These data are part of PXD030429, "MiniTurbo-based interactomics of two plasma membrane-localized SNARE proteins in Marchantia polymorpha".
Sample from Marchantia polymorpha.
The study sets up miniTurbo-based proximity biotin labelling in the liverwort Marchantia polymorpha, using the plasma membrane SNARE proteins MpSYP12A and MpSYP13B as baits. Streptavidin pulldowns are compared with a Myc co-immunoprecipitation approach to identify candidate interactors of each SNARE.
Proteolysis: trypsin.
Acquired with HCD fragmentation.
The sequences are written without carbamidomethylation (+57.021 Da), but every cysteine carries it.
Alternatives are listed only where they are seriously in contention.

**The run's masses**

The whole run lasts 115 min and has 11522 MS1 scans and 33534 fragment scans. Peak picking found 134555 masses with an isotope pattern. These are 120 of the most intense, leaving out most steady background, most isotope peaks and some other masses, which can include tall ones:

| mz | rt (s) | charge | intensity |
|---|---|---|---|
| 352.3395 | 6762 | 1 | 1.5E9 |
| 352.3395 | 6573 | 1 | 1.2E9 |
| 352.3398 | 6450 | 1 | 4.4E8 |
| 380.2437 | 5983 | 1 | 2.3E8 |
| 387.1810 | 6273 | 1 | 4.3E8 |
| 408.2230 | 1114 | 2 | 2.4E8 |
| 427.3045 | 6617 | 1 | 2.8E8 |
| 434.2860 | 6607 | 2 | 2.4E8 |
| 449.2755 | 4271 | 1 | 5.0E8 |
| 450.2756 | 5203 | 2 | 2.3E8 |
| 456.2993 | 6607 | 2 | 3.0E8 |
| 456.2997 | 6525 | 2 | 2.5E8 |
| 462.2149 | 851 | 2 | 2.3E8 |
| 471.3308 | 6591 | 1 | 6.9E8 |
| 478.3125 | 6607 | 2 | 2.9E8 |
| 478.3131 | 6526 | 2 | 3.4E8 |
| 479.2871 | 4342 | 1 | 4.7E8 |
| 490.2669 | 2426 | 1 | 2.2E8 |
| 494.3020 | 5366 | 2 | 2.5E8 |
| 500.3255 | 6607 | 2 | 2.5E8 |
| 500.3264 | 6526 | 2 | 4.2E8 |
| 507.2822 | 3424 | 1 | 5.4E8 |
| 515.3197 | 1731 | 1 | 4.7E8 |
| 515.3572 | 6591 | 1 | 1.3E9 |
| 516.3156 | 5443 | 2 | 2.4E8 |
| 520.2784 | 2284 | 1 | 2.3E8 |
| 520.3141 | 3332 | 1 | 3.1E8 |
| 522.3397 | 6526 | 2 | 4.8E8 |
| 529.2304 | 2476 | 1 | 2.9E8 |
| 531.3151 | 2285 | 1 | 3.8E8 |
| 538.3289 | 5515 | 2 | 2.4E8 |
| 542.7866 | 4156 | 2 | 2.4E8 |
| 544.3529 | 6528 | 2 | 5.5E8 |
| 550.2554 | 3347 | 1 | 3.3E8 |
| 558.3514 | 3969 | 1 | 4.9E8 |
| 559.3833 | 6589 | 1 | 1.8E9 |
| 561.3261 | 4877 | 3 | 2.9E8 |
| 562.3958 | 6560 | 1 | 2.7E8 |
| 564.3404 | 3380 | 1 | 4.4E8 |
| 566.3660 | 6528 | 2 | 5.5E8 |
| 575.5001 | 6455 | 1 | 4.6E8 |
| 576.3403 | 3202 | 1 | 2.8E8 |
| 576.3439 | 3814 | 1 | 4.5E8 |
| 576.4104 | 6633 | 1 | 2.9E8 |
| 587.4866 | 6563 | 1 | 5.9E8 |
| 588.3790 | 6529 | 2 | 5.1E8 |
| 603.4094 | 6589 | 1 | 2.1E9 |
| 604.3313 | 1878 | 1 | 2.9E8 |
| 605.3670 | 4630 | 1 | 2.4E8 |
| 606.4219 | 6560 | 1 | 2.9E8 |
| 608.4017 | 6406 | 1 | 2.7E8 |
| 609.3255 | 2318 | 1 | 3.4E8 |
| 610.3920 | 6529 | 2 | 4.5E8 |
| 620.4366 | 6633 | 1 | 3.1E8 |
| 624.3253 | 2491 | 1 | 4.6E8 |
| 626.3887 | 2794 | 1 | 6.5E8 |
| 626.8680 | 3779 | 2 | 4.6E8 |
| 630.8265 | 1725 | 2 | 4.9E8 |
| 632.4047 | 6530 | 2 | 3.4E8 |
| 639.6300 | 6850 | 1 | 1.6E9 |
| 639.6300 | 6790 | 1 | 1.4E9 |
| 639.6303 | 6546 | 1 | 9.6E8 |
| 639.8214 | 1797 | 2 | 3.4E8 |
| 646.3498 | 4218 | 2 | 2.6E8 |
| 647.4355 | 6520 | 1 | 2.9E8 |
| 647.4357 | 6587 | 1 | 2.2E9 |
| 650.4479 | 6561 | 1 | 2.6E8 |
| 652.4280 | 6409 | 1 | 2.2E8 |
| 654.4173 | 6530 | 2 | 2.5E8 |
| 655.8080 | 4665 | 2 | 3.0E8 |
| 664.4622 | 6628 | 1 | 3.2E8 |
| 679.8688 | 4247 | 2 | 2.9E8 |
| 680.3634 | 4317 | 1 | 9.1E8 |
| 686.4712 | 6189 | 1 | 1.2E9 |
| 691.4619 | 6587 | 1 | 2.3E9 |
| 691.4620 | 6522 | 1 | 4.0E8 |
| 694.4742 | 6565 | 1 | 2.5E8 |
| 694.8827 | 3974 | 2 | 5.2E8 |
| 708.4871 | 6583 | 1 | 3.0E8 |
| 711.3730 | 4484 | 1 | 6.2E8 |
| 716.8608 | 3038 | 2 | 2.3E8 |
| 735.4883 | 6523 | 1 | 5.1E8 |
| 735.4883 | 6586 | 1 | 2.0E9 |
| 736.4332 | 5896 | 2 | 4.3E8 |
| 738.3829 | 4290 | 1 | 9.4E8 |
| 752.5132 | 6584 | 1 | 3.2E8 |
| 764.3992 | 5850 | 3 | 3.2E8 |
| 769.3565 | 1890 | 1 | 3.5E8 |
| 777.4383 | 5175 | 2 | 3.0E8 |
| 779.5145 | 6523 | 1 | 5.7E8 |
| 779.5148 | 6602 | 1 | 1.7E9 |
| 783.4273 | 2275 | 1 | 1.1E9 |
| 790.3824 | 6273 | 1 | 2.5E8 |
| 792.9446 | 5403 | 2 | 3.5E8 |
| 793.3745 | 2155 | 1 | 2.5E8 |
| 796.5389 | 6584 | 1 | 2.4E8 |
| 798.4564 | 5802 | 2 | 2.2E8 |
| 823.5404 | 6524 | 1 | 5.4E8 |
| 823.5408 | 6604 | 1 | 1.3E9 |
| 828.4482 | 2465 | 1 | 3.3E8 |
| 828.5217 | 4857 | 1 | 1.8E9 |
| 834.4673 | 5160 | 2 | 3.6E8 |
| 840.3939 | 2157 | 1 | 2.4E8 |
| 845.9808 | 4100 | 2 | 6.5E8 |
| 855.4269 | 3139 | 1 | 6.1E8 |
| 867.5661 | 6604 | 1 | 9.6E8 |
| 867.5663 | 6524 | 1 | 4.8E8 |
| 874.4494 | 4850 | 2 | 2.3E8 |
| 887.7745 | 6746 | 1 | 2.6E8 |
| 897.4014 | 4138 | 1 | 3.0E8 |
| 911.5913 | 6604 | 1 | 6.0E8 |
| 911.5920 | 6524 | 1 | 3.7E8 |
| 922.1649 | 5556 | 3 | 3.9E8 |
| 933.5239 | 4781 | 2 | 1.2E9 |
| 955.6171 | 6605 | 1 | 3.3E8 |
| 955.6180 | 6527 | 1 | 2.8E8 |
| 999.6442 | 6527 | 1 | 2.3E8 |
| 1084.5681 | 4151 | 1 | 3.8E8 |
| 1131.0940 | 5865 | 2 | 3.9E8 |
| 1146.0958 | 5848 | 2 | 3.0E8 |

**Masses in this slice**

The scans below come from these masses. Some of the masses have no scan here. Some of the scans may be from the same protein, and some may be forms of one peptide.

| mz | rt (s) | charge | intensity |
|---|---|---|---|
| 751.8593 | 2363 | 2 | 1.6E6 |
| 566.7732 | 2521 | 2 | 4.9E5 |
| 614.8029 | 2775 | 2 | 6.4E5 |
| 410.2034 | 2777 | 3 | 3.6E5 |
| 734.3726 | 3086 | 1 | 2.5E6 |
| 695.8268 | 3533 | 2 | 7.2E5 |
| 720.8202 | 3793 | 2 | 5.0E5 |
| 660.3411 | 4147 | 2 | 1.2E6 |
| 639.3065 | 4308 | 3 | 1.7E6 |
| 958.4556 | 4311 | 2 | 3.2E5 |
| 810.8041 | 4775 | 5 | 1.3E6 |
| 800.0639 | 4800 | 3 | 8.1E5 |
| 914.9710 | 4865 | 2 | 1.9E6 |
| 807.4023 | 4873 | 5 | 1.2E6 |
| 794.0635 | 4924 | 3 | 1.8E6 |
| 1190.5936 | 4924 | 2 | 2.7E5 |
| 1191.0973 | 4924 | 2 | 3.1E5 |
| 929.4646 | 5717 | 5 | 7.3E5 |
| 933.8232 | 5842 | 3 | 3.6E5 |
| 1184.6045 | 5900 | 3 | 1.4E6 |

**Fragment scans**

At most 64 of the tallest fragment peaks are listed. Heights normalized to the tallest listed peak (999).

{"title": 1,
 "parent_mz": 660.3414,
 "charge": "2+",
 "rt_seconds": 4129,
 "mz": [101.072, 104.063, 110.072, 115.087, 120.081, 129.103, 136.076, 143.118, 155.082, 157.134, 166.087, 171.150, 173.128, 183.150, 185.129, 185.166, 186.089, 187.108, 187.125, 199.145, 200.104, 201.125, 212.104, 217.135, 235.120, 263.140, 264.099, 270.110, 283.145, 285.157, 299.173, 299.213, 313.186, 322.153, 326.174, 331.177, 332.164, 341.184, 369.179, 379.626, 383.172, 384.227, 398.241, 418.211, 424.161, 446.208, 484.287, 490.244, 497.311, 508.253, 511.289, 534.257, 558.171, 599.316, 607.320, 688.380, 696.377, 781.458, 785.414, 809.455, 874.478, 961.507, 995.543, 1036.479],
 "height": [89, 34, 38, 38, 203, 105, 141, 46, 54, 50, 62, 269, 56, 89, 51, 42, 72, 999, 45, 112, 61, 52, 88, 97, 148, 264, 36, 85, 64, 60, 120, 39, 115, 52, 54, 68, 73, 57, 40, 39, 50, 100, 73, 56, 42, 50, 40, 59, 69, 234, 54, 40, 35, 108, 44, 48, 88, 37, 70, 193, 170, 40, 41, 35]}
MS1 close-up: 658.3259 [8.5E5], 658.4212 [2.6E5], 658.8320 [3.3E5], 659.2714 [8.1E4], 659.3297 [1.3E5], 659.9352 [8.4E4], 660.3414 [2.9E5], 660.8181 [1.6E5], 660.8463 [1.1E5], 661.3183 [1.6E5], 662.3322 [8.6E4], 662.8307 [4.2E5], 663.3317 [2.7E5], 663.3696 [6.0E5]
Marked peaks: 187.108 = y2 +PA; 508.253 = y5 +PHS; 607.320 = y6 +V; 874.478 = y9 +PGL; 961.507 = y10 +S; 212.104 = b3 +GGP; 446.208 = b5 +FS; 490.244 = y5-H2O; 418.211 = a5; 322.153 = int. PHS; 332.164 = int. PFS; 599.316 = int. PFSPGL; 110.072 = Imm-H; 120.081 = Imm-F
Candidate sequences:
1. GGPFSPGLVPHSPA: 0.85
Protein: CCT domain-containing protein (AXG93_4368s1460, A0A176W0G3)

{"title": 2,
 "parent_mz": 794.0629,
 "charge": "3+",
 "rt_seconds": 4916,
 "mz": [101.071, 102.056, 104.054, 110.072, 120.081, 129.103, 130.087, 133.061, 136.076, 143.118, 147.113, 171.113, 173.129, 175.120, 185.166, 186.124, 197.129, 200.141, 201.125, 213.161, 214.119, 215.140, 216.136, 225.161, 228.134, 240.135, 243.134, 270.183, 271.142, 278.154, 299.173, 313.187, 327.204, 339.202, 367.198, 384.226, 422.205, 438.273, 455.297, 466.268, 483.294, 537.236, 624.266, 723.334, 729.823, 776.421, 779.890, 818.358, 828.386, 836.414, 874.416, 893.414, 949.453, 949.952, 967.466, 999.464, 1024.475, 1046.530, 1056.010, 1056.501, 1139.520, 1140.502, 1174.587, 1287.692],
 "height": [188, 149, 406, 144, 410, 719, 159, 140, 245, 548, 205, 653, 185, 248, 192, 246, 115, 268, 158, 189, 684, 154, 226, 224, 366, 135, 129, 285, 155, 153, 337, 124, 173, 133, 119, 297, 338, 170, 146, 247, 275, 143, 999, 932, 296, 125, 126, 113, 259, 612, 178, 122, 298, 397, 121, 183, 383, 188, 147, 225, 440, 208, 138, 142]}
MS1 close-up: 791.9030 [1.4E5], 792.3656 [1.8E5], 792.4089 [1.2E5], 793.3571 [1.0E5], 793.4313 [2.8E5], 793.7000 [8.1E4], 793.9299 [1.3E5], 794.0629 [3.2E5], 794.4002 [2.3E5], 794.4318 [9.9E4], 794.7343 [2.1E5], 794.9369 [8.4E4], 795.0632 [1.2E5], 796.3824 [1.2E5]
Marked peaks: 147.113 = y1 +K; 278.154 = y2 +M; 422.205 = y4 +GS; 537.236 = y5 +D; 624.266 = y6 +S; 723.334 = y7 +V; 836.414 = y8 +L; 967.466 = y9 +M; 1024.475 = y10 +G; 1139.520 = y11 +D; 828.386 = y16++; 949.453 = y18++ +IE; 1056.010 = y20++ +NV; 171.113 = b2 +GL; 270.183 = b3 +V; 384.226 = b4 +N; 483.294 = b5 +V; 129.103 = y1-H2O; 130.087 = y1-NH3; 367.198 = b4-NH3; 466.268 = b5-NH3; 143.118 = a2; 455.297 = a5; 185.166 = int. LV-CO; 186.124 = int. VN-CO; 213.161 = int. LV; 214.119 = int. VN; 215.140 = int. IE-CO; 216.136 = int. SK; 243.134 = int. IE; 313.187 = int. VNV; 327.204 = int. LVN; 102.056 = Imm-E; 104.054 = Imm-M; 949.952 = y18++ 13C
Candidate sequences:
1. GLVNVIESKDSVDGMLVSDGSMK: 0.99
Protein: CCT domain-containing protein (AXG93_4368s1460, A0A176W0G3)

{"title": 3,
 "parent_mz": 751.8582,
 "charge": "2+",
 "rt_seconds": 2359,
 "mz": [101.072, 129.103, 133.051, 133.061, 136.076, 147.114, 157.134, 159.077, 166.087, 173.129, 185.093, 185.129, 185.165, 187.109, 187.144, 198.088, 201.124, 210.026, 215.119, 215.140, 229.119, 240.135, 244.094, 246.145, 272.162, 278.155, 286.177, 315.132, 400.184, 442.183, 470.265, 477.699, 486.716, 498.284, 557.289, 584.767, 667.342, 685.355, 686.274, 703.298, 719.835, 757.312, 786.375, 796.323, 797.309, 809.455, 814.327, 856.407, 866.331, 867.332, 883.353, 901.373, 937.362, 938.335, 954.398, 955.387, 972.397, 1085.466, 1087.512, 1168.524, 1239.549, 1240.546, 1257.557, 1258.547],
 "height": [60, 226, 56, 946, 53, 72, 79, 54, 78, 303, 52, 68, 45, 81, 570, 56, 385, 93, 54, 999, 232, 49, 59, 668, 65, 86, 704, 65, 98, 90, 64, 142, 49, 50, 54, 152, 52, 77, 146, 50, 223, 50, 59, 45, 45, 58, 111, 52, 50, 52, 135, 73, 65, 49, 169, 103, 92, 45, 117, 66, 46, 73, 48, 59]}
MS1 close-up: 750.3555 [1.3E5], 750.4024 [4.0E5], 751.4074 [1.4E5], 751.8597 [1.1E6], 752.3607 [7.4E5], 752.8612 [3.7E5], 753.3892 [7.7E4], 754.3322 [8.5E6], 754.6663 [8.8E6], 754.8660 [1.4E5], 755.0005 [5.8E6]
Marked peaks: 133.061 = y1 +N; 246.145 = y2 +L; 215.140 = b2 +TL; 286.177 = b3 +A; 470.265 = b5 +PS; 557.289 = b6 +S; 685.355 = b7 +Q; 856.407 = b9 +GN; 1257.557 = b13; 229.119 = y2-NH3; 667.342 = b7-H2O; 1168.524 = b12-H2O; 1239.549 = b13-H2O; 1240.546 = b13-NH3; 187.144 = a2; 157.134 = int. LA-CO; 159.077 = int. SA; 185.093 = int. PS; 185.129 = int. LA; 244.094 = int. DQ; 272.162 = int. SAL; 400.184 = int. PSSQ; 101.072 = Imm-Q
Candidate sequences:
1. TLAPSSQGNDQSALN: 0.99
Protein: CCT domain-containing protein (AXG93_4368s1460, A0A176W0G3)

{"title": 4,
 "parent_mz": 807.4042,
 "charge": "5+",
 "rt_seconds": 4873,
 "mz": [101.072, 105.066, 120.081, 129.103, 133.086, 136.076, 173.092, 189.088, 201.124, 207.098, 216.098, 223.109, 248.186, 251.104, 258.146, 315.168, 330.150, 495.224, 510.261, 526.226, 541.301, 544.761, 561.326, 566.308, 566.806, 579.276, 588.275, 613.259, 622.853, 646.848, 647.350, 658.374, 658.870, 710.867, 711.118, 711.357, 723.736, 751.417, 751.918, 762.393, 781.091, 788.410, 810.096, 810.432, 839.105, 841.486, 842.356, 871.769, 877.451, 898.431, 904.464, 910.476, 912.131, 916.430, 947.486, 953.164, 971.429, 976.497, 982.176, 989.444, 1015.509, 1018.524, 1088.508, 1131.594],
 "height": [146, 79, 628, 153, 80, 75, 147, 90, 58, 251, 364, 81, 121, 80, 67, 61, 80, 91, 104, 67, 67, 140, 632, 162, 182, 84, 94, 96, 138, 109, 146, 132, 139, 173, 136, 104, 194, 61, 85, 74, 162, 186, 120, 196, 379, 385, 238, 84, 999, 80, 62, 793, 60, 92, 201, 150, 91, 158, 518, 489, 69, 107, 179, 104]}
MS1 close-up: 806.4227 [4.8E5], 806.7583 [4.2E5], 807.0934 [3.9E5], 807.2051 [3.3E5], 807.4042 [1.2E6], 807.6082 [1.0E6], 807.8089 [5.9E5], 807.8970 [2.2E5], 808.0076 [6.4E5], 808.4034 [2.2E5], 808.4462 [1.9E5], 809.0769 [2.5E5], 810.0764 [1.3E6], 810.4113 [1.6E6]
Marked peaks: 541.301 = y9++; 723.736 = y19+++; 781.091 = y21+++ +GD; 810.096 = y22+++ +S; 839.105 = y23+++ +S; 877.451 = y24+++ +D; 910.476 = y25+++ +V; 953.164 = y26+++ +Q; 982.176 = y27+++ +S; 330.150 = b3 +MPT; 989.444 = b10; 1088.508 = b11 +V; 971.429 = b10-H2O; 216.098 = int. SQ; 315.168 = int. VSQ; 510.261 = int. PTPVD; 101.072 = Imm-Q; 120.081 = Imm-F; 810.432 = y22+++ 13C
Candidate sequences:
1. MPTPVDSGGFVSQVDSSGDGLRPLPSVMHPSRPPIMQR selected as M+1: 0.85
Protein: CCT domain-containing protein (AXG93_4368s1460, A0A176W0G3)

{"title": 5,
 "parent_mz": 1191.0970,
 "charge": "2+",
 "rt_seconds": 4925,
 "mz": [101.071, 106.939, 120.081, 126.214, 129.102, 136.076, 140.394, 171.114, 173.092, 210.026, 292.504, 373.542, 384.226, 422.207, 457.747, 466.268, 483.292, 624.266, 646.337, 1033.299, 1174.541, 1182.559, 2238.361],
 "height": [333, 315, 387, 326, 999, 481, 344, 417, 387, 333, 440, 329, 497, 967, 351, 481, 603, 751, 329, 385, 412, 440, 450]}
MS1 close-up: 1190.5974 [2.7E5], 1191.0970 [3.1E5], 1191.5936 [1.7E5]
Marked peaks: 422.207 = y4; 624.266 = y6 +SD; 171.114 = b2 +GL; 384.226 = b4 +VN; 483.292 = b5 +V; 129.102 = y1-H2O; 466.268 = b5-NH3
Candidate sequences:
1. GLVNVIESKDSVDGMLVSDGSMK selected as M+1: 0.60
Protein: CCT domain-containing protein (AXG93_4368s1460, A0A176W0G3), if the peptide is right

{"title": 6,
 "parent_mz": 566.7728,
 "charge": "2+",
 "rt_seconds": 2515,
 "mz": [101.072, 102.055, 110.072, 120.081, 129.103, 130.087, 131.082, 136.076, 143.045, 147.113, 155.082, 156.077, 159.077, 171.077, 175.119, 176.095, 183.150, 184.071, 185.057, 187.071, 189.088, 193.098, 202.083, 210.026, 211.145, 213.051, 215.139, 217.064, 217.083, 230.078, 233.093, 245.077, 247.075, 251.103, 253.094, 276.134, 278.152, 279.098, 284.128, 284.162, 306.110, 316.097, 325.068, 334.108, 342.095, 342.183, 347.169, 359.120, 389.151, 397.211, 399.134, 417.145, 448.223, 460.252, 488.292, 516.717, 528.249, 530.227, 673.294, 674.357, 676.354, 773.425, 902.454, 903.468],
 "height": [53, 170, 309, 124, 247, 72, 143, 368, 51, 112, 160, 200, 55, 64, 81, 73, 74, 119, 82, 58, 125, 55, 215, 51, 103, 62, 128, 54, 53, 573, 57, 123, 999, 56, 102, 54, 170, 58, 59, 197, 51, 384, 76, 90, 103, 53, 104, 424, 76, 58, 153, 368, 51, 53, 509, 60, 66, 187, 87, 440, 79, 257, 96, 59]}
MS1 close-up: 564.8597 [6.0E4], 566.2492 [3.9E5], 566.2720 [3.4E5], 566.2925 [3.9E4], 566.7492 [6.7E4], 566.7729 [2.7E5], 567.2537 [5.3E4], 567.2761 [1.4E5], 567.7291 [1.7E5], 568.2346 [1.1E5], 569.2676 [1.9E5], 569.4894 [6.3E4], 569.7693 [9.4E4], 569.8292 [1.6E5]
Marked peaks: 147.113 = y1 +K; 278.152 = y2 +M; 488.292 = y4 +PL; 674.357 = y6 +GE; 773.425 = y7 +V; 230.078 = b2 +ND; 359.120 = b3 +E; 129.103 = y1-H2O; 130.087 = y1-NH3; 213.051 = b2-NH3; 342.095 = b3-NH3; 202.083 = a2; 342.183 = int. PLM; 397.211 = int. GEPL; 102.055 = Imm-E
Candidate sequences:
1. NDEVGEPLMK selected as M+1: 0.99
Protein: CCT domain-containing protein (AXG93_4368s1460, A0A176W0G3)

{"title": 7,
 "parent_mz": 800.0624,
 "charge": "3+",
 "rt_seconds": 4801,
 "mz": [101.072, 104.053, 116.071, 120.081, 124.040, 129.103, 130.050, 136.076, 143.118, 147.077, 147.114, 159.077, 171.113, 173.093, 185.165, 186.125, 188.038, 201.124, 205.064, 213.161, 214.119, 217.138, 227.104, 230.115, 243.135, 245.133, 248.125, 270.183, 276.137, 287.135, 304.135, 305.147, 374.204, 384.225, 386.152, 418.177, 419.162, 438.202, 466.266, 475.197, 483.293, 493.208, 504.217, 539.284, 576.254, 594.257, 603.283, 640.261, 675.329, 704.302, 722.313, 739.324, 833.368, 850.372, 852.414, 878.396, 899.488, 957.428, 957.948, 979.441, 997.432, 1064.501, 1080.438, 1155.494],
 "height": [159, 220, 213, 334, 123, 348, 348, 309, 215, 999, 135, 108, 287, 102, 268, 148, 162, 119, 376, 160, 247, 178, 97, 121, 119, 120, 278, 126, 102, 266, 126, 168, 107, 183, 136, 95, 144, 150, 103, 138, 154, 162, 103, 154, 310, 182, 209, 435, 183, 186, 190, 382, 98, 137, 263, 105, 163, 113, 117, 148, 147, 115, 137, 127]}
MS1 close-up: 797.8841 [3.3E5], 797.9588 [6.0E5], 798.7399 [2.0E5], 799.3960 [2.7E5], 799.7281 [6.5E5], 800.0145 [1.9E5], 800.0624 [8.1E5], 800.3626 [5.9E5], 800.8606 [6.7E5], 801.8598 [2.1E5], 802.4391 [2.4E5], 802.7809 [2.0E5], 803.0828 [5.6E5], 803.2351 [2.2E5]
Marked peaks: 147.114 = y1 +K; 438.202 = y4 +GSM[Oxidation]; 640.261 = y6 +SD; 739.324 = y7 +V; 852.414 = y8 +L; 1155.494 = y11 +DGM; 171.113 = b2 +GL; 270.183 = b3 +V; 384.225 = b4 +N; 483.293 = b5 +V; 129.103 = y1-H2O; 276.137 = y2-H2O; 374.204 = y4-CH4SO; 675.329 = y7-CH4SO; 466.266 = b5-NH3; 143.118 = a2; 104.053 = Imm-M
Candidate sequences:
1. GLVNVIESKDSVDGMLVSDGSM[Oxidation]K selected as M+2: 0.90
Protein: CCT domain-containing protein (AXG93_4368s1460, A0A176W0G3)

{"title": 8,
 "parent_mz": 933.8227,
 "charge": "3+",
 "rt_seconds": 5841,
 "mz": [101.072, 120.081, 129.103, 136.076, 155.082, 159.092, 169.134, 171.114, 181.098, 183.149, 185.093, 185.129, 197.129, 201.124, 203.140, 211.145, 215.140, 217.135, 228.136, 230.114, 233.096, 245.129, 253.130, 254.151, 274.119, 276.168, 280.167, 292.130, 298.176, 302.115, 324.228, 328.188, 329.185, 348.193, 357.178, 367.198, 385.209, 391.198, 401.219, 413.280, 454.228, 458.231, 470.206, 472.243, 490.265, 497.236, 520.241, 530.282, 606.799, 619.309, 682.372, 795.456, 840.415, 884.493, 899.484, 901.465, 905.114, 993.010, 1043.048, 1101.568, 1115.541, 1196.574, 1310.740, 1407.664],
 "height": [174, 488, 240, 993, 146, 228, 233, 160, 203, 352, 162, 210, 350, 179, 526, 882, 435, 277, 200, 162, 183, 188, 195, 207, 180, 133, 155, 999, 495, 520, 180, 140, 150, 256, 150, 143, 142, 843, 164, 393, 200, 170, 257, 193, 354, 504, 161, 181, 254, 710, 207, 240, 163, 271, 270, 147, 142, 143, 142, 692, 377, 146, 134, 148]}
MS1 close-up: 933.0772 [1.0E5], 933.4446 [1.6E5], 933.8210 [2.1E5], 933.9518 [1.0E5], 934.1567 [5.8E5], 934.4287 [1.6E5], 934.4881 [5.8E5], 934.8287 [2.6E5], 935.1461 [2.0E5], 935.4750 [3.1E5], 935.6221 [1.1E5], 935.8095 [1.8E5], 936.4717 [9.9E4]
Marked peaks: 203.140 = y2 +IA; 413.280 = y4 +PL; 292.130 = b2 +YQ; 391.198 = b3 +V; 490.265 = b4 +V; 619.309 = b5 +E; 1115.541 = b10; 185.129 = y2-H2O; 274.119 = b2-H2O; 228.136 = int. GGL; 280.167 = int. TPV-H2O; 298.176 = int. TPV; 324.228 = int. PLI; 328.188 = int. VVE; 357.178 = int. GGLE; 385.209 = int. PVTS; 401.219 = int. PFVG; 454.228 = int. EPLN; 472.243 = int. PVTSS; 497.236 = int. PLNGD; 101.072 = Imm-Q; 120.081 = Imm-F; 136.076 = Imm-Y
Candidate sequences:
1. YQVVEPLNGDPFVGGLETPVTSSPLIA: 0.90
Protein: Photosystem I reaction center subunit XI, chloroplastic (AXG93_4201s1320, A0A176WCG6)

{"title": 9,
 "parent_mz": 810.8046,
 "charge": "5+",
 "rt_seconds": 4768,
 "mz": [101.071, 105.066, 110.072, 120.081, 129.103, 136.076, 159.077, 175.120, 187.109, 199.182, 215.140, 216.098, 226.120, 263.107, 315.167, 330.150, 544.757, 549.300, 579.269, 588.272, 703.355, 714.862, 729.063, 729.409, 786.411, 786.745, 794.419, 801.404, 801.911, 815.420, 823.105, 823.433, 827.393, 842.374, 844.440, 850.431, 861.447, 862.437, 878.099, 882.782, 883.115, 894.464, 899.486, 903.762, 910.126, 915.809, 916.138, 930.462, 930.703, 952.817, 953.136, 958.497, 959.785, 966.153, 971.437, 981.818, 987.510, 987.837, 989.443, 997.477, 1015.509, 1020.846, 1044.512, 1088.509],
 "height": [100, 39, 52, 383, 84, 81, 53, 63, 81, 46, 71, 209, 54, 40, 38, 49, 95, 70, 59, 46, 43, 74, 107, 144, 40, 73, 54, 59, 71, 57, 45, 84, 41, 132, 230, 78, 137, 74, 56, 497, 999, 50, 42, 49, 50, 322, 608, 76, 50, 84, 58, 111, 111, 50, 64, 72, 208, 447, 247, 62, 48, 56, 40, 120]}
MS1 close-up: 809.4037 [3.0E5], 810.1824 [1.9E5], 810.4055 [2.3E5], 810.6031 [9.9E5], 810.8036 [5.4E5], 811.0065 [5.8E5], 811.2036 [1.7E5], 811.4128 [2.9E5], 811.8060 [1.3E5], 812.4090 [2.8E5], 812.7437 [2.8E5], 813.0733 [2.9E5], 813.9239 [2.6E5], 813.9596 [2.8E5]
Marked peaks: 175.120 = y1 +R; 549.300 = y9++; 729.063 = y19+++; 786.411 = y21+++ +GD; 815.420 = y22+++ +S; 844.440 = y23+++ +S; 882.782 = y24+++ +D; 915.809 = y25+++ +V; 958.497 = y26+++ +Q; 987.510 = y27+++ +S; 330.150 = b3 +MPT; 842.374 = b9; 989.443 = b10 +F; 1088.509 = b11 +V; 971.437 = b10-H2O; 315.167 = int. VSQ; 101.071 = Imm-Q; 110.072 = Imm-H; 120.081 = Imm-F; 786.745 = y21+++ 13C; 883.115 = y24+++ 13C; 916.138 = y25+++ 13C; 987.837 = y27+++ 13C
Candidate sequences:
1. MPTPVDSGGFVSQVDSSGDGLRPLPSVMHPSRPPIM[Oxidation]QR selected as M+2: 0.80
2. MPTPVDSGGFVSQVDSSGDGLRPLPSVM[Oxidation]HPSRPPIMQR selected as M+2: 0.10
Protein: CCT domain-containing protein (AXG93_4368s1460, A0A176W0G3)

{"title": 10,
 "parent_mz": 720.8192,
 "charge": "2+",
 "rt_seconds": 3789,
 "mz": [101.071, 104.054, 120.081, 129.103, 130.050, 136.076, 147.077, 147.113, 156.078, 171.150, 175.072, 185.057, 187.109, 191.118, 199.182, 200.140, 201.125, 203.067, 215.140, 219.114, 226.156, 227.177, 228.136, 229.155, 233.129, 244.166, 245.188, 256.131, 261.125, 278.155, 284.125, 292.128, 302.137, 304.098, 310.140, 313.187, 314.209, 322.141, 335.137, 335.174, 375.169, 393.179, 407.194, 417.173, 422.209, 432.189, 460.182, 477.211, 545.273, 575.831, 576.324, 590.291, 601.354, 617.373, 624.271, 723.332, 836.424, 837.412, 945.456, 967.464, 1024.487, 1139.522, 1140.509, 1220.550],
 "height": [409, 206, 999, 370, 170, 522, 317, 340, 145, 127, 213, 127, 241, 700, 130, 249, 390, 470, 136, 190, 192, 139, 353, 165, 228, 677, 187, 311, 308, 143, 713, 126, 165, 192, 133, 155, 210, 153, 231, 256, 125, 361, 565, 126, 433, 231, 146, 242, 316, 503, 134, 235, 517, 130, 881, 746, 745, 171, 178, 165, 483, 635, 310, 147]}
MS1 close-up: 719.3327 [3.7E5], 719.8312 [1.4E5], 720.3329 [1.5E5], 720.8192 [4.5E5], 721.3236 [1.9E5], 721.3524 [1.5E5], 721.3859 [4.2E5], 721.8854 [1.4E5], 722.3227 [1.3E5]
Relative to scan 2, this peptide measures about 939.54 Da lighter. Shared peaks include that scan's y2, y4, y6, y7, y8, y9, y10 and y11.
Marked peaks: 147.113 = y1 +K; 278.155 = y2 +M; 422.209 = y4 +GS; 624.271 = y6 +SD; 723.332 = y7 +V; 836.424 = y8 +L; 967.464 = y9 +M; 1024.487 = y10 +G; 1139.522 = y11 +D; 203.067 = b2 +DS; 302.137 = b3 +V; 129.103 = y1-H2O; 261.125 = y2-NH3; 185.057 = b2-H2O; 284.125 = b3-H2O; 175.072 = a2; 304.098 = int. DGM; 104.054 = Imm-M
Candidate sequences:
1. DSVDGMLVSDGSMK: 0.99
Protein: CCT domain-containing protein (AXG93_4368s1460, A0A176W0G3)

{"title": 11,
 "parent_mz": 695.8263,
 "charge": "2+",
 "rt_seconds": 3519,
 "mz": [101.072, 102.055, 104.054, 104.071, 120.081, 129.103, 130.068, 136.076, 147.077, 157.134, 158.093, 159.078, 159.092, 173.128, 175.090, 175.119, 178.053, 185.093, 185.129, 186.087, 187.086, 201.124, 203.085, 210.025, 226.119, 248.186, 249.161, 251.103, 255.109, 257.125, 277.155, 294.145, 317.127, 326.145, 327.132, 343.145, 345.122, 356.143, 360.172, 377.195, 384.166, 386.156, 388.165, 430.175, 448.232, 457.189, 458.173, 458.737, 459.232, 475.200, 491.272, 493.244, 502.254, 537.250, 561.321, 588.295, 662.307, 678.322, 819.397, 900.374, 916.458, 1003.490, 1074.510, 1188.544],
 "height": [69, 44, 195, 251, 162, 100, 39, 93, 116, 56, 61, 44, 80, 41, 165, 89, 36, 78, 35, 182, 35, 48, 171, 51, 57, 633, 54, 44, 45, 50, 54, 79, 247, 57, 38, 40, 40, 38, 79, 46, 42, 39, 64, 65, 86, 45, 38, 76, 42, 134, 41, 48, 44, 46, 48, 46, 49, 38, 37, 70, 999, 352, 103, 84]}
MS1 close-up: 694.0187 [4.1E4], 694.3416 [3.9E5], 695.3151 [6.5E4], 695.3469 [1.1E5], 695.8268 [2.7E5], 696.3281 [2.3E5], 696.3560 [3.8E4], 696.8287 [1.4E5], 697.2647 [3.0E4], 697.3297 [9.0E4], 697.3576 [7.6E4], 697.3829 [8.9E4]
Marked peaks: 175.119 = y1 +R; 377.195 = y3 +AM; 448.232 = y4 +A; 561.321 = y5 +I; 819.397 = y7 +EE; 916.458 = y8 +P; 458.737 = y8++; 1003.490 = y9 +S; 502.254 = y9++; 1074.510 = y10 +A; 1188.544 = y11 +N; 203.085 = b2 +MA; 317.127 = b3 +N; 388.165 = b4 +A; 475.200 = b5 +S; 158.093 = y1-NH3; 360.172 = y3-NH3; 493.244 = y9-H2O++; 457.189 = b5-H2O; 458.173 = b5-NH3; 175.090 = a2; 157.134 = int. IA-CO; 159.078 = int. AS; 185.093 = int. SP; 185.129 = int. IA; 186.087 = int. AN; 257.125 = int. ANA; 356.143 = int. PEE; 102.055 = Imm-E; 104.054 = Imm-M
Candidate sequences:
1. MANASPEEIAAMR: 0.99
Protein: Uncharacterized protein (AXG93_815s1280, A0A176W2N5)

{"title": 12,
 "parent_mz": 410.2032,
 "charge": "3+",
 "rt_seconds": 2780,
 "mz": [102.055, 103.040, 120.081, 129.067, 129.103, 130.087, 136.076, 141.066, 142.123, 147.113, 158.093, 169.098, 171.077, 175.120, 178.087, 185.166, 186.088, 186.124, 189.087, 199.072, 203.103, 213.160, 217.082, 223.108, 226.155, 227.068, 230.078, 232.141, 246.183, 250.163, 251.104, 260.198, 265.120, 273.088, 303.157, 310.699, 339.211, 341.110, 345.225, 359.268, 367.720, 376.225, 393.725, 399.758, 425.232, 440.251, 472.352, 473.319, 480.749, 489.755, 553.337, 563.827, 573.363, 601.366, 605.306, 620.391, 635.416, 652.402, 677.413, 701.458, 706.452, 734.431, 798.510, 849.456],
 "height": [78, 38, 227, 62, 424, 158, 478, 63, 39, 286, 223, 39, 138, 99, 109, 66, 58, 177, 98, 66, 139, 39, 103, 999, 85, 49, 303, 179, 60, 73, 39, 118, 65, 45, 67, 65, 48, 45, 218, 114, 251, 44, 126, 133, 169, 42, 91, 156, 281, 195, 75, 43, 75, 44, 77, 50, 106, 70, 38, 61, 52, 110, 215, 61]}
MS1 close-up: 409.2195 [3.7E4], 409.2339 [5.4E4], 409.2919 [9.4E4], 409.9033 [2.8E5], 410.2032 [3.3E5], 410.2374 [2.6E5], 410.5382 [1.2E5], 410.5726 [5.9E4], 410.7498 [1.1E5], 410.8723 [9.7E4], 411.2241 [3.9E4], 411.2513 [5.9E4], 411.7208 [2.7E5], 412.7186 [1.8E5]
Marked peaks: 175.120 = y1 +R; 232.141 = y2 +G; 345.225 = y3 +I; 473.319 = y4 +K; 620.391 = y5 +F; 310.699 = y5++; 677.413 = y6 +G; 339.211 = y6++; 734.431 = y7 +G; 367.720 = y7++; 849.456 = y8 +D; 425.232 = y8++; 489.755 = y9++ +E; 251.104 = b2 +SY; 158.093 = y1-NH3; 480.749 = y9-H2O++; 223.108 = a2; 230.078 = int. DGG; 102.055 = Imm-E; 120.081 = Imm-F; 136.076 = Imm-Y
Candidate sequences:
1. SYEDGGFKIGR: 0.99
Protein: CCT domain-containing protein (AXG93_4368s1460, A0A176W0G3)
Likely co-fragmented peptide: TDNVPKVDIVK (3+, m/z 409.90): 147.113 = y1; 217.082 = b2; 246.183 = y2; 359.268 = y3; 573.363 = y5; 701.458 = y6; 798.510 = y7

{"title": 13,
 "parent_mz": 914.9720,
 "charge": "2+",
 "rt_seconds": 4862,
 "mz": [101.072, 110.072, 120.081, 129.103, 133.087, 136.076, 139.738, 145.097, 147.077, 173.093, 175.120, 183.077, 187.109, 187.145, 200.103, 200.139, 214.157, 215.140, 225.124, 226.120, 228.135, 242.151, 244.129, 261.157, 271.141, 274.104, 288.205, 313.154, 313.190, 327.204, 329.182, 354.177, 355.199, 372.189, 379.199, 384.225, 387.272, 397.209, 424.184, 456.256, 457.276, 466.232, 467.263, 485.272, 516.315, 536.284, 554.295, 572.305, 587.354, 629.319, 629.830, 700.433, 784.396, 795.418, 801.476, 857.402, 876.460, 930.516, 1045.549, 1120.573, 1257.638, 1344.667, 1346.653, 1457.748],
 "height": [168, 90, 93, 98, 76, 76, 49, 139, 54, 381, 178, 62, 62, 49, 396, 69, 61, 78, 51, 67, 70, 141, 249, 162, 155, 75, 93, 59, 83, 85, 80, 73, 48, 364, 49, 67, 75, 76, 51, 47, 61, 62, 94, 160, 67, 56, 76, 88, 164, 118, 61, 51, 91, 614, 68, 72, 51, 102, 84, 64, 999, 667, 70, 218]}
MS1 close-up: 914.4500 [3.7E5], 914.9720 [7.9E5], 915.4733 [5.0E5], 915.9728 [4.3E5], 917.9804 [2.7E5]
Marked peaks: 175.120 = y1 +R; 288.205 = y2 +L; 387.272 = y3 +V; 516.315 = y4 +E; 587.354 = y5 +A; 700.433 = y6 +I; 801.476 = y7 +T; 930.516 = y8 +E; 1045.549 = y9 +D; 1257.638 = y11 +PD; 629.319 = y11++; 1344.667 = y12 +S; 1457.748 = y13 +L; 173.093 = b2 +TA; 244.129 = b3 +A; 372.189 = b4 +Q; 485.272 = b5 +L; 572.305 = b6 +S; 784.396 = b8 +PD; 226.120 = b3-H2O; 354.177 = b4-H2O; 467.263 = b5-H2O; 554.295 = b6-H2O; 145.097 = a2; 457.276 = a5; 187.145 = int. TI-CO; 200.103 = int. AQ; 214.157 = int. QL-CO; 215.140 = int. TI; 242.151 = int. QL; 271.141 = int. AAQ; 313.190 = int. AQL; 329.182 = int. QLS; 384.225 = int. AAQL; 101.072 = Imm-Q
Candidate sequences:
1. TAAQLSPDDETIAEVLR: 0.99
Protein: Uncharacterized protein (AXG93_815s1280, A0A176W2N5)

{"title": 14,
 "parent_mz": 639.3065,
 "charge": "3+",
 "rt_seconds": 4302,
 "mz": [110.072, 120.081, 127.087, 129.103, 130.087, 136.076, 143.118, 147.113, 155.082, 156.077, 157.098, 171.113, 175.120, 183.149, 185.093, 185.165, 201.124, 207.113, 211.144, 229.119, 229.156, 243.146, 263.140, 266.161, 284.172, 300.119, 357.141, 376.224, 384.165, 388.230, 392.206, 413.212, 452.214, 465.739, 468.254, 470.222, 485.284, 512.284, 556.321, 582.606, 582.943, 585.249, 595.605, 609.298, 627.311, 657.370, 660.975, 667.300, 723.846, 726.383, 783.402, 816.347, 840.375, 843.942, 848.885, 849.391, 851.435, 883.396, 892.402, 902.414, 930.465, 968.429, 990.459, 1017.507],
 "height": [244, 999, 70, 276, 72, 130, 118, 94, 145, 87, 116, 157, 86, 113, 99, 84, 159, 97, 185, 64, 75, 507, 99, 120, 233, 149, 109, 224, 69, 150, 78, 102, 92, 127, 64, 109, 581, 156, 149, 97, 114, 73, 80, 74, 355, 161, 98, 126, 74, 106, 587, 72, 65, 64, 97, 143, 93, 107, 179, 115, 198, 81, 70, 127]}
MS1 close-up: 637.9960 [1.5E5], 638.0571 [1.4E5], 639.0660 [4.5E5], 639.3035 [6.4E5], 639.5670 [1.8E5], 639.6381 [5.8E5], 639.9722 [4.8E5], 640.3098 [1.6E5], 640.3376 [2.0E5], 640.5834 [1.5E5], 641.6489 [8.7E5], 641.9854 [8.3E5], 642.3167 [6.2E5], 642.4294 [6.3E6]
Marked peaks: 147.113 = y1 +K; 284.172 = y2 +H; 413.212 = y3 +E; 207.113 = y3++; 512.284 = y4 +V; 627.311 = y5 +D; 726.383 = y6 +V; 783.402 = y7 +G; 392.206 = y7++; 930.465 = y8 +F; 465.739 = y8++; 1017.507 = y9 +S; 667.300 = y13++; 723.846 = y14++ +L; 582.606 = y17+++ +PSD; 171.113 = b2 +LG; 470.222 = b5 +PSD; 129.103 = y1-H2O; 130.087 = y1-NH3; 266.161 = y2-H2O; 609.298 = y5-H2O; 452.214 = b5-H2O; 968.429 = b11-H2O; 143.118 = a2; 127.087 = int. GP-CO; 155.082 = int. GP; 157.098 = int. GV; 185.093 = int. PS; 201.124 = int. DL-CO; 229.119 = int. DL; 300.119 = int. PSD; 357.141 = int. GPSD; 585.249 = int. PSDLGD; 110.072 = Imm-H; 120.081 = Imm-F; 582.943 = y17+++ 13C
Candidate sequences:
1. LGPSDLGDGSSFGVDVEHK: 0.99
Protein: CCT domain-containing protein (AXG93_4368s1460, A0A176W0G3)

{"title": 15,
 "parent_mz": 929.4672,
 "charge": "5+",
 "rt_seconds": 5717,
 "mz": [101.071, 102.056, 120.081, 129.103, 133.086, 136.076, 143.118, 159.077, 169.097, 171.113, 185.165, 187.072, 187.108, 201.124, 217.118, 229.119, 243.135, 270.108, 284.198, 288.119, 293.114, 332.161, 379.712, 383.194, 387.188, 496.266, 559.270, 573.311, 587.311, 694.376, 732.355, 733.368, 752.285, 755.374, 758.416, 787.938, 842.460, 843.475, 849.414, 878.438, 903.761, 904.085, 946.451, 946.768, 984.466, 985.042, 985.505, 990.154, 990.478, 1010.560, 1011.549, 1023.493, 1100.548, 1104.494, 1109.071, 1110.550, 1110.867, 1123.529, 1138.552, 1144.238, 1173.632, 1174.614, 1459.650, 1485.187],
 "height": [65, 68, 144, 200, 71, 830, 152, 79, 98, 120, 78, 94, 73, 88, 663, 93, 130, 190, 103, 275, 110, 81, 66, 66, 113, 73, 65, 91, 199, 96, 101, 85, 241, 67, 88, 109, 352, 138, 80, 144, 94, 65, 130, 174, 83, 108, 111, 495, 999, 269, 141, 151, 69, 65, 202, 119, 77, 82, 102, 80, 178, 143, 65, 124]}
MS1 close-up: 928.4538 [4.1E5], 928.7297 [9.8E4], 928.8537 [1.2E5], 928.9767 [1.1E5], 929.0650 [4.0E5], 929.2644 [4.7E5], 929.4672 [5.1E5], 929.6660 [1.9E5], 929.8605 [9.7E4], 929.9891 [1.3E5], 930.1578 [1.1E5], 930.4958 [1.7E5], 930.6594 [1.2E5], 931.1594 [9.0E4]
Marked peaks: nothing assigned
Candidate sequences: unidentified

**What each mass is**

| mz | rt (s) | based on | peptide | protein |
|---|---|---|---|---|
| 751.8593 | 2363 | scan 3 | TLAPSSQGNDQSALN | CCT domain-containing protein (A0A176W0G3) |
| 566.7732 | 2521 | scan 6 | NDEVGEPLMK selected as M+1 | CCT domain-containing protein (A0A176W0G3) |
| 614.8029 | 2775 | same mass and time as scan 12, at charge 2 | SYEDGGFKIGR | CCT domain-containing protein (A0A176W0G3) |
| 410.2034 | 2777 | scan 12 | SYEDGGFKIGR | CCT domain-containing protein (A0A176W0G3) |
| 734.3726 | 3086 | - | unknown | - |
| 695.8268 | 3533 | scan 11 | MANASPEEIAAMR | Uncharacterized protein (A0A176W2N5) |
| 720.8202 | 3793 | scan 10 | DSVDGMLVSDGSMK | CCT domain-containing protein (A0A176W0G3) |
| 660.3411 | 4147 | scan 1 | GGPFSPGLVPHSPA | CCT domain-containing protein (A0A176W0G3) |
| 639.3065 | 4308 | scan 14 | LGPSDLGDGSSFGVDVEHK | CCT domain-containing protein (A0A176W0G3) |
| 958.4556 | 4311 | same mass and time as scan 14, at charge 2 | LGPSDLGDGSSFGVDVEHK | CCT domain-containing protein (A0A176W0G3) |
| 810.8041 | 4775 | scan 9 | MPTPVDSGGFVSQVDSSGDGLRPLPSVMHPSRPPIM[Oxidation]QR selected as M+2 (site uncertain) | CCT domain-containing protein (A0A176W0G3) |
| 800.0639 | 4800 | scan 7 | GLVNVIESKDSVDGMLVSDGSM[Oxidation]K selected as M+2 | CCT domain-containing protein (A0A176W0G3) |
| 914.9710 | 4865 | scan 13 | TAAQLSPDDETIAEVLR | Uncharacterized protein (A0A176W2N5) |
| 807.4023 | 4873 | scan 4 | MPTPVDSGGFVSQVDSSGDGLRPLPSVMHPSRPPIMQR selected as M+1 | CCT domain-containing protein (A0A176W0G3) |
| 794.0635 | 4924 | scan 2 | GLVNVIESKDSVDGMLVSDGSMK | CCT domain-containing protein (A0A176W0G3) |
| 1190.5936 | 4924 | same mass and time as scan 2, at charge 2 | GLVNVIESKDSVDGMLVSDGSMK | CCT domain-containing protein (A0A176W0G3) |
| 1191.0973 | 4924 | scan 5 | GLVNVIESKDSVDGMLVSDGSMK selected as M+1 (uncertain) | CCT domain-containing protein (A0A176W0G3), if the peptide is right |
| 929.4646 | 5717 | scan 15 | unknown | - |
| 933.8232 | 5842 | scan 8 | YQVVEPLNGDPFVGGLETPVTSSPLIA | Photosystem I reaction center subunit XI, chloroplastic (A0A176WCG6) |
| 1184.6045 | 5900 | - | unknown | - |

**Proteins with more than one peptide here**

- Scans 1, 2, 3, 4, 6, 7, 9, 10, 12 and 14: 8 peptides of CCT domain-containing protein (AXG93_4368s1460, A0A176W0G3). These scans cover residues 70-88, 202-215, 274-296, 311-348, 360-374, 444-454 and 502-511 of its 575 residues. Scan 5 may belong here too.
- Scans 11 and 13: 2 peptides of Uncharacterized protein (AXG93_815s1280, A0A176W2N5). These scans cover residues 45-57 and 180-196 of its 512 residues.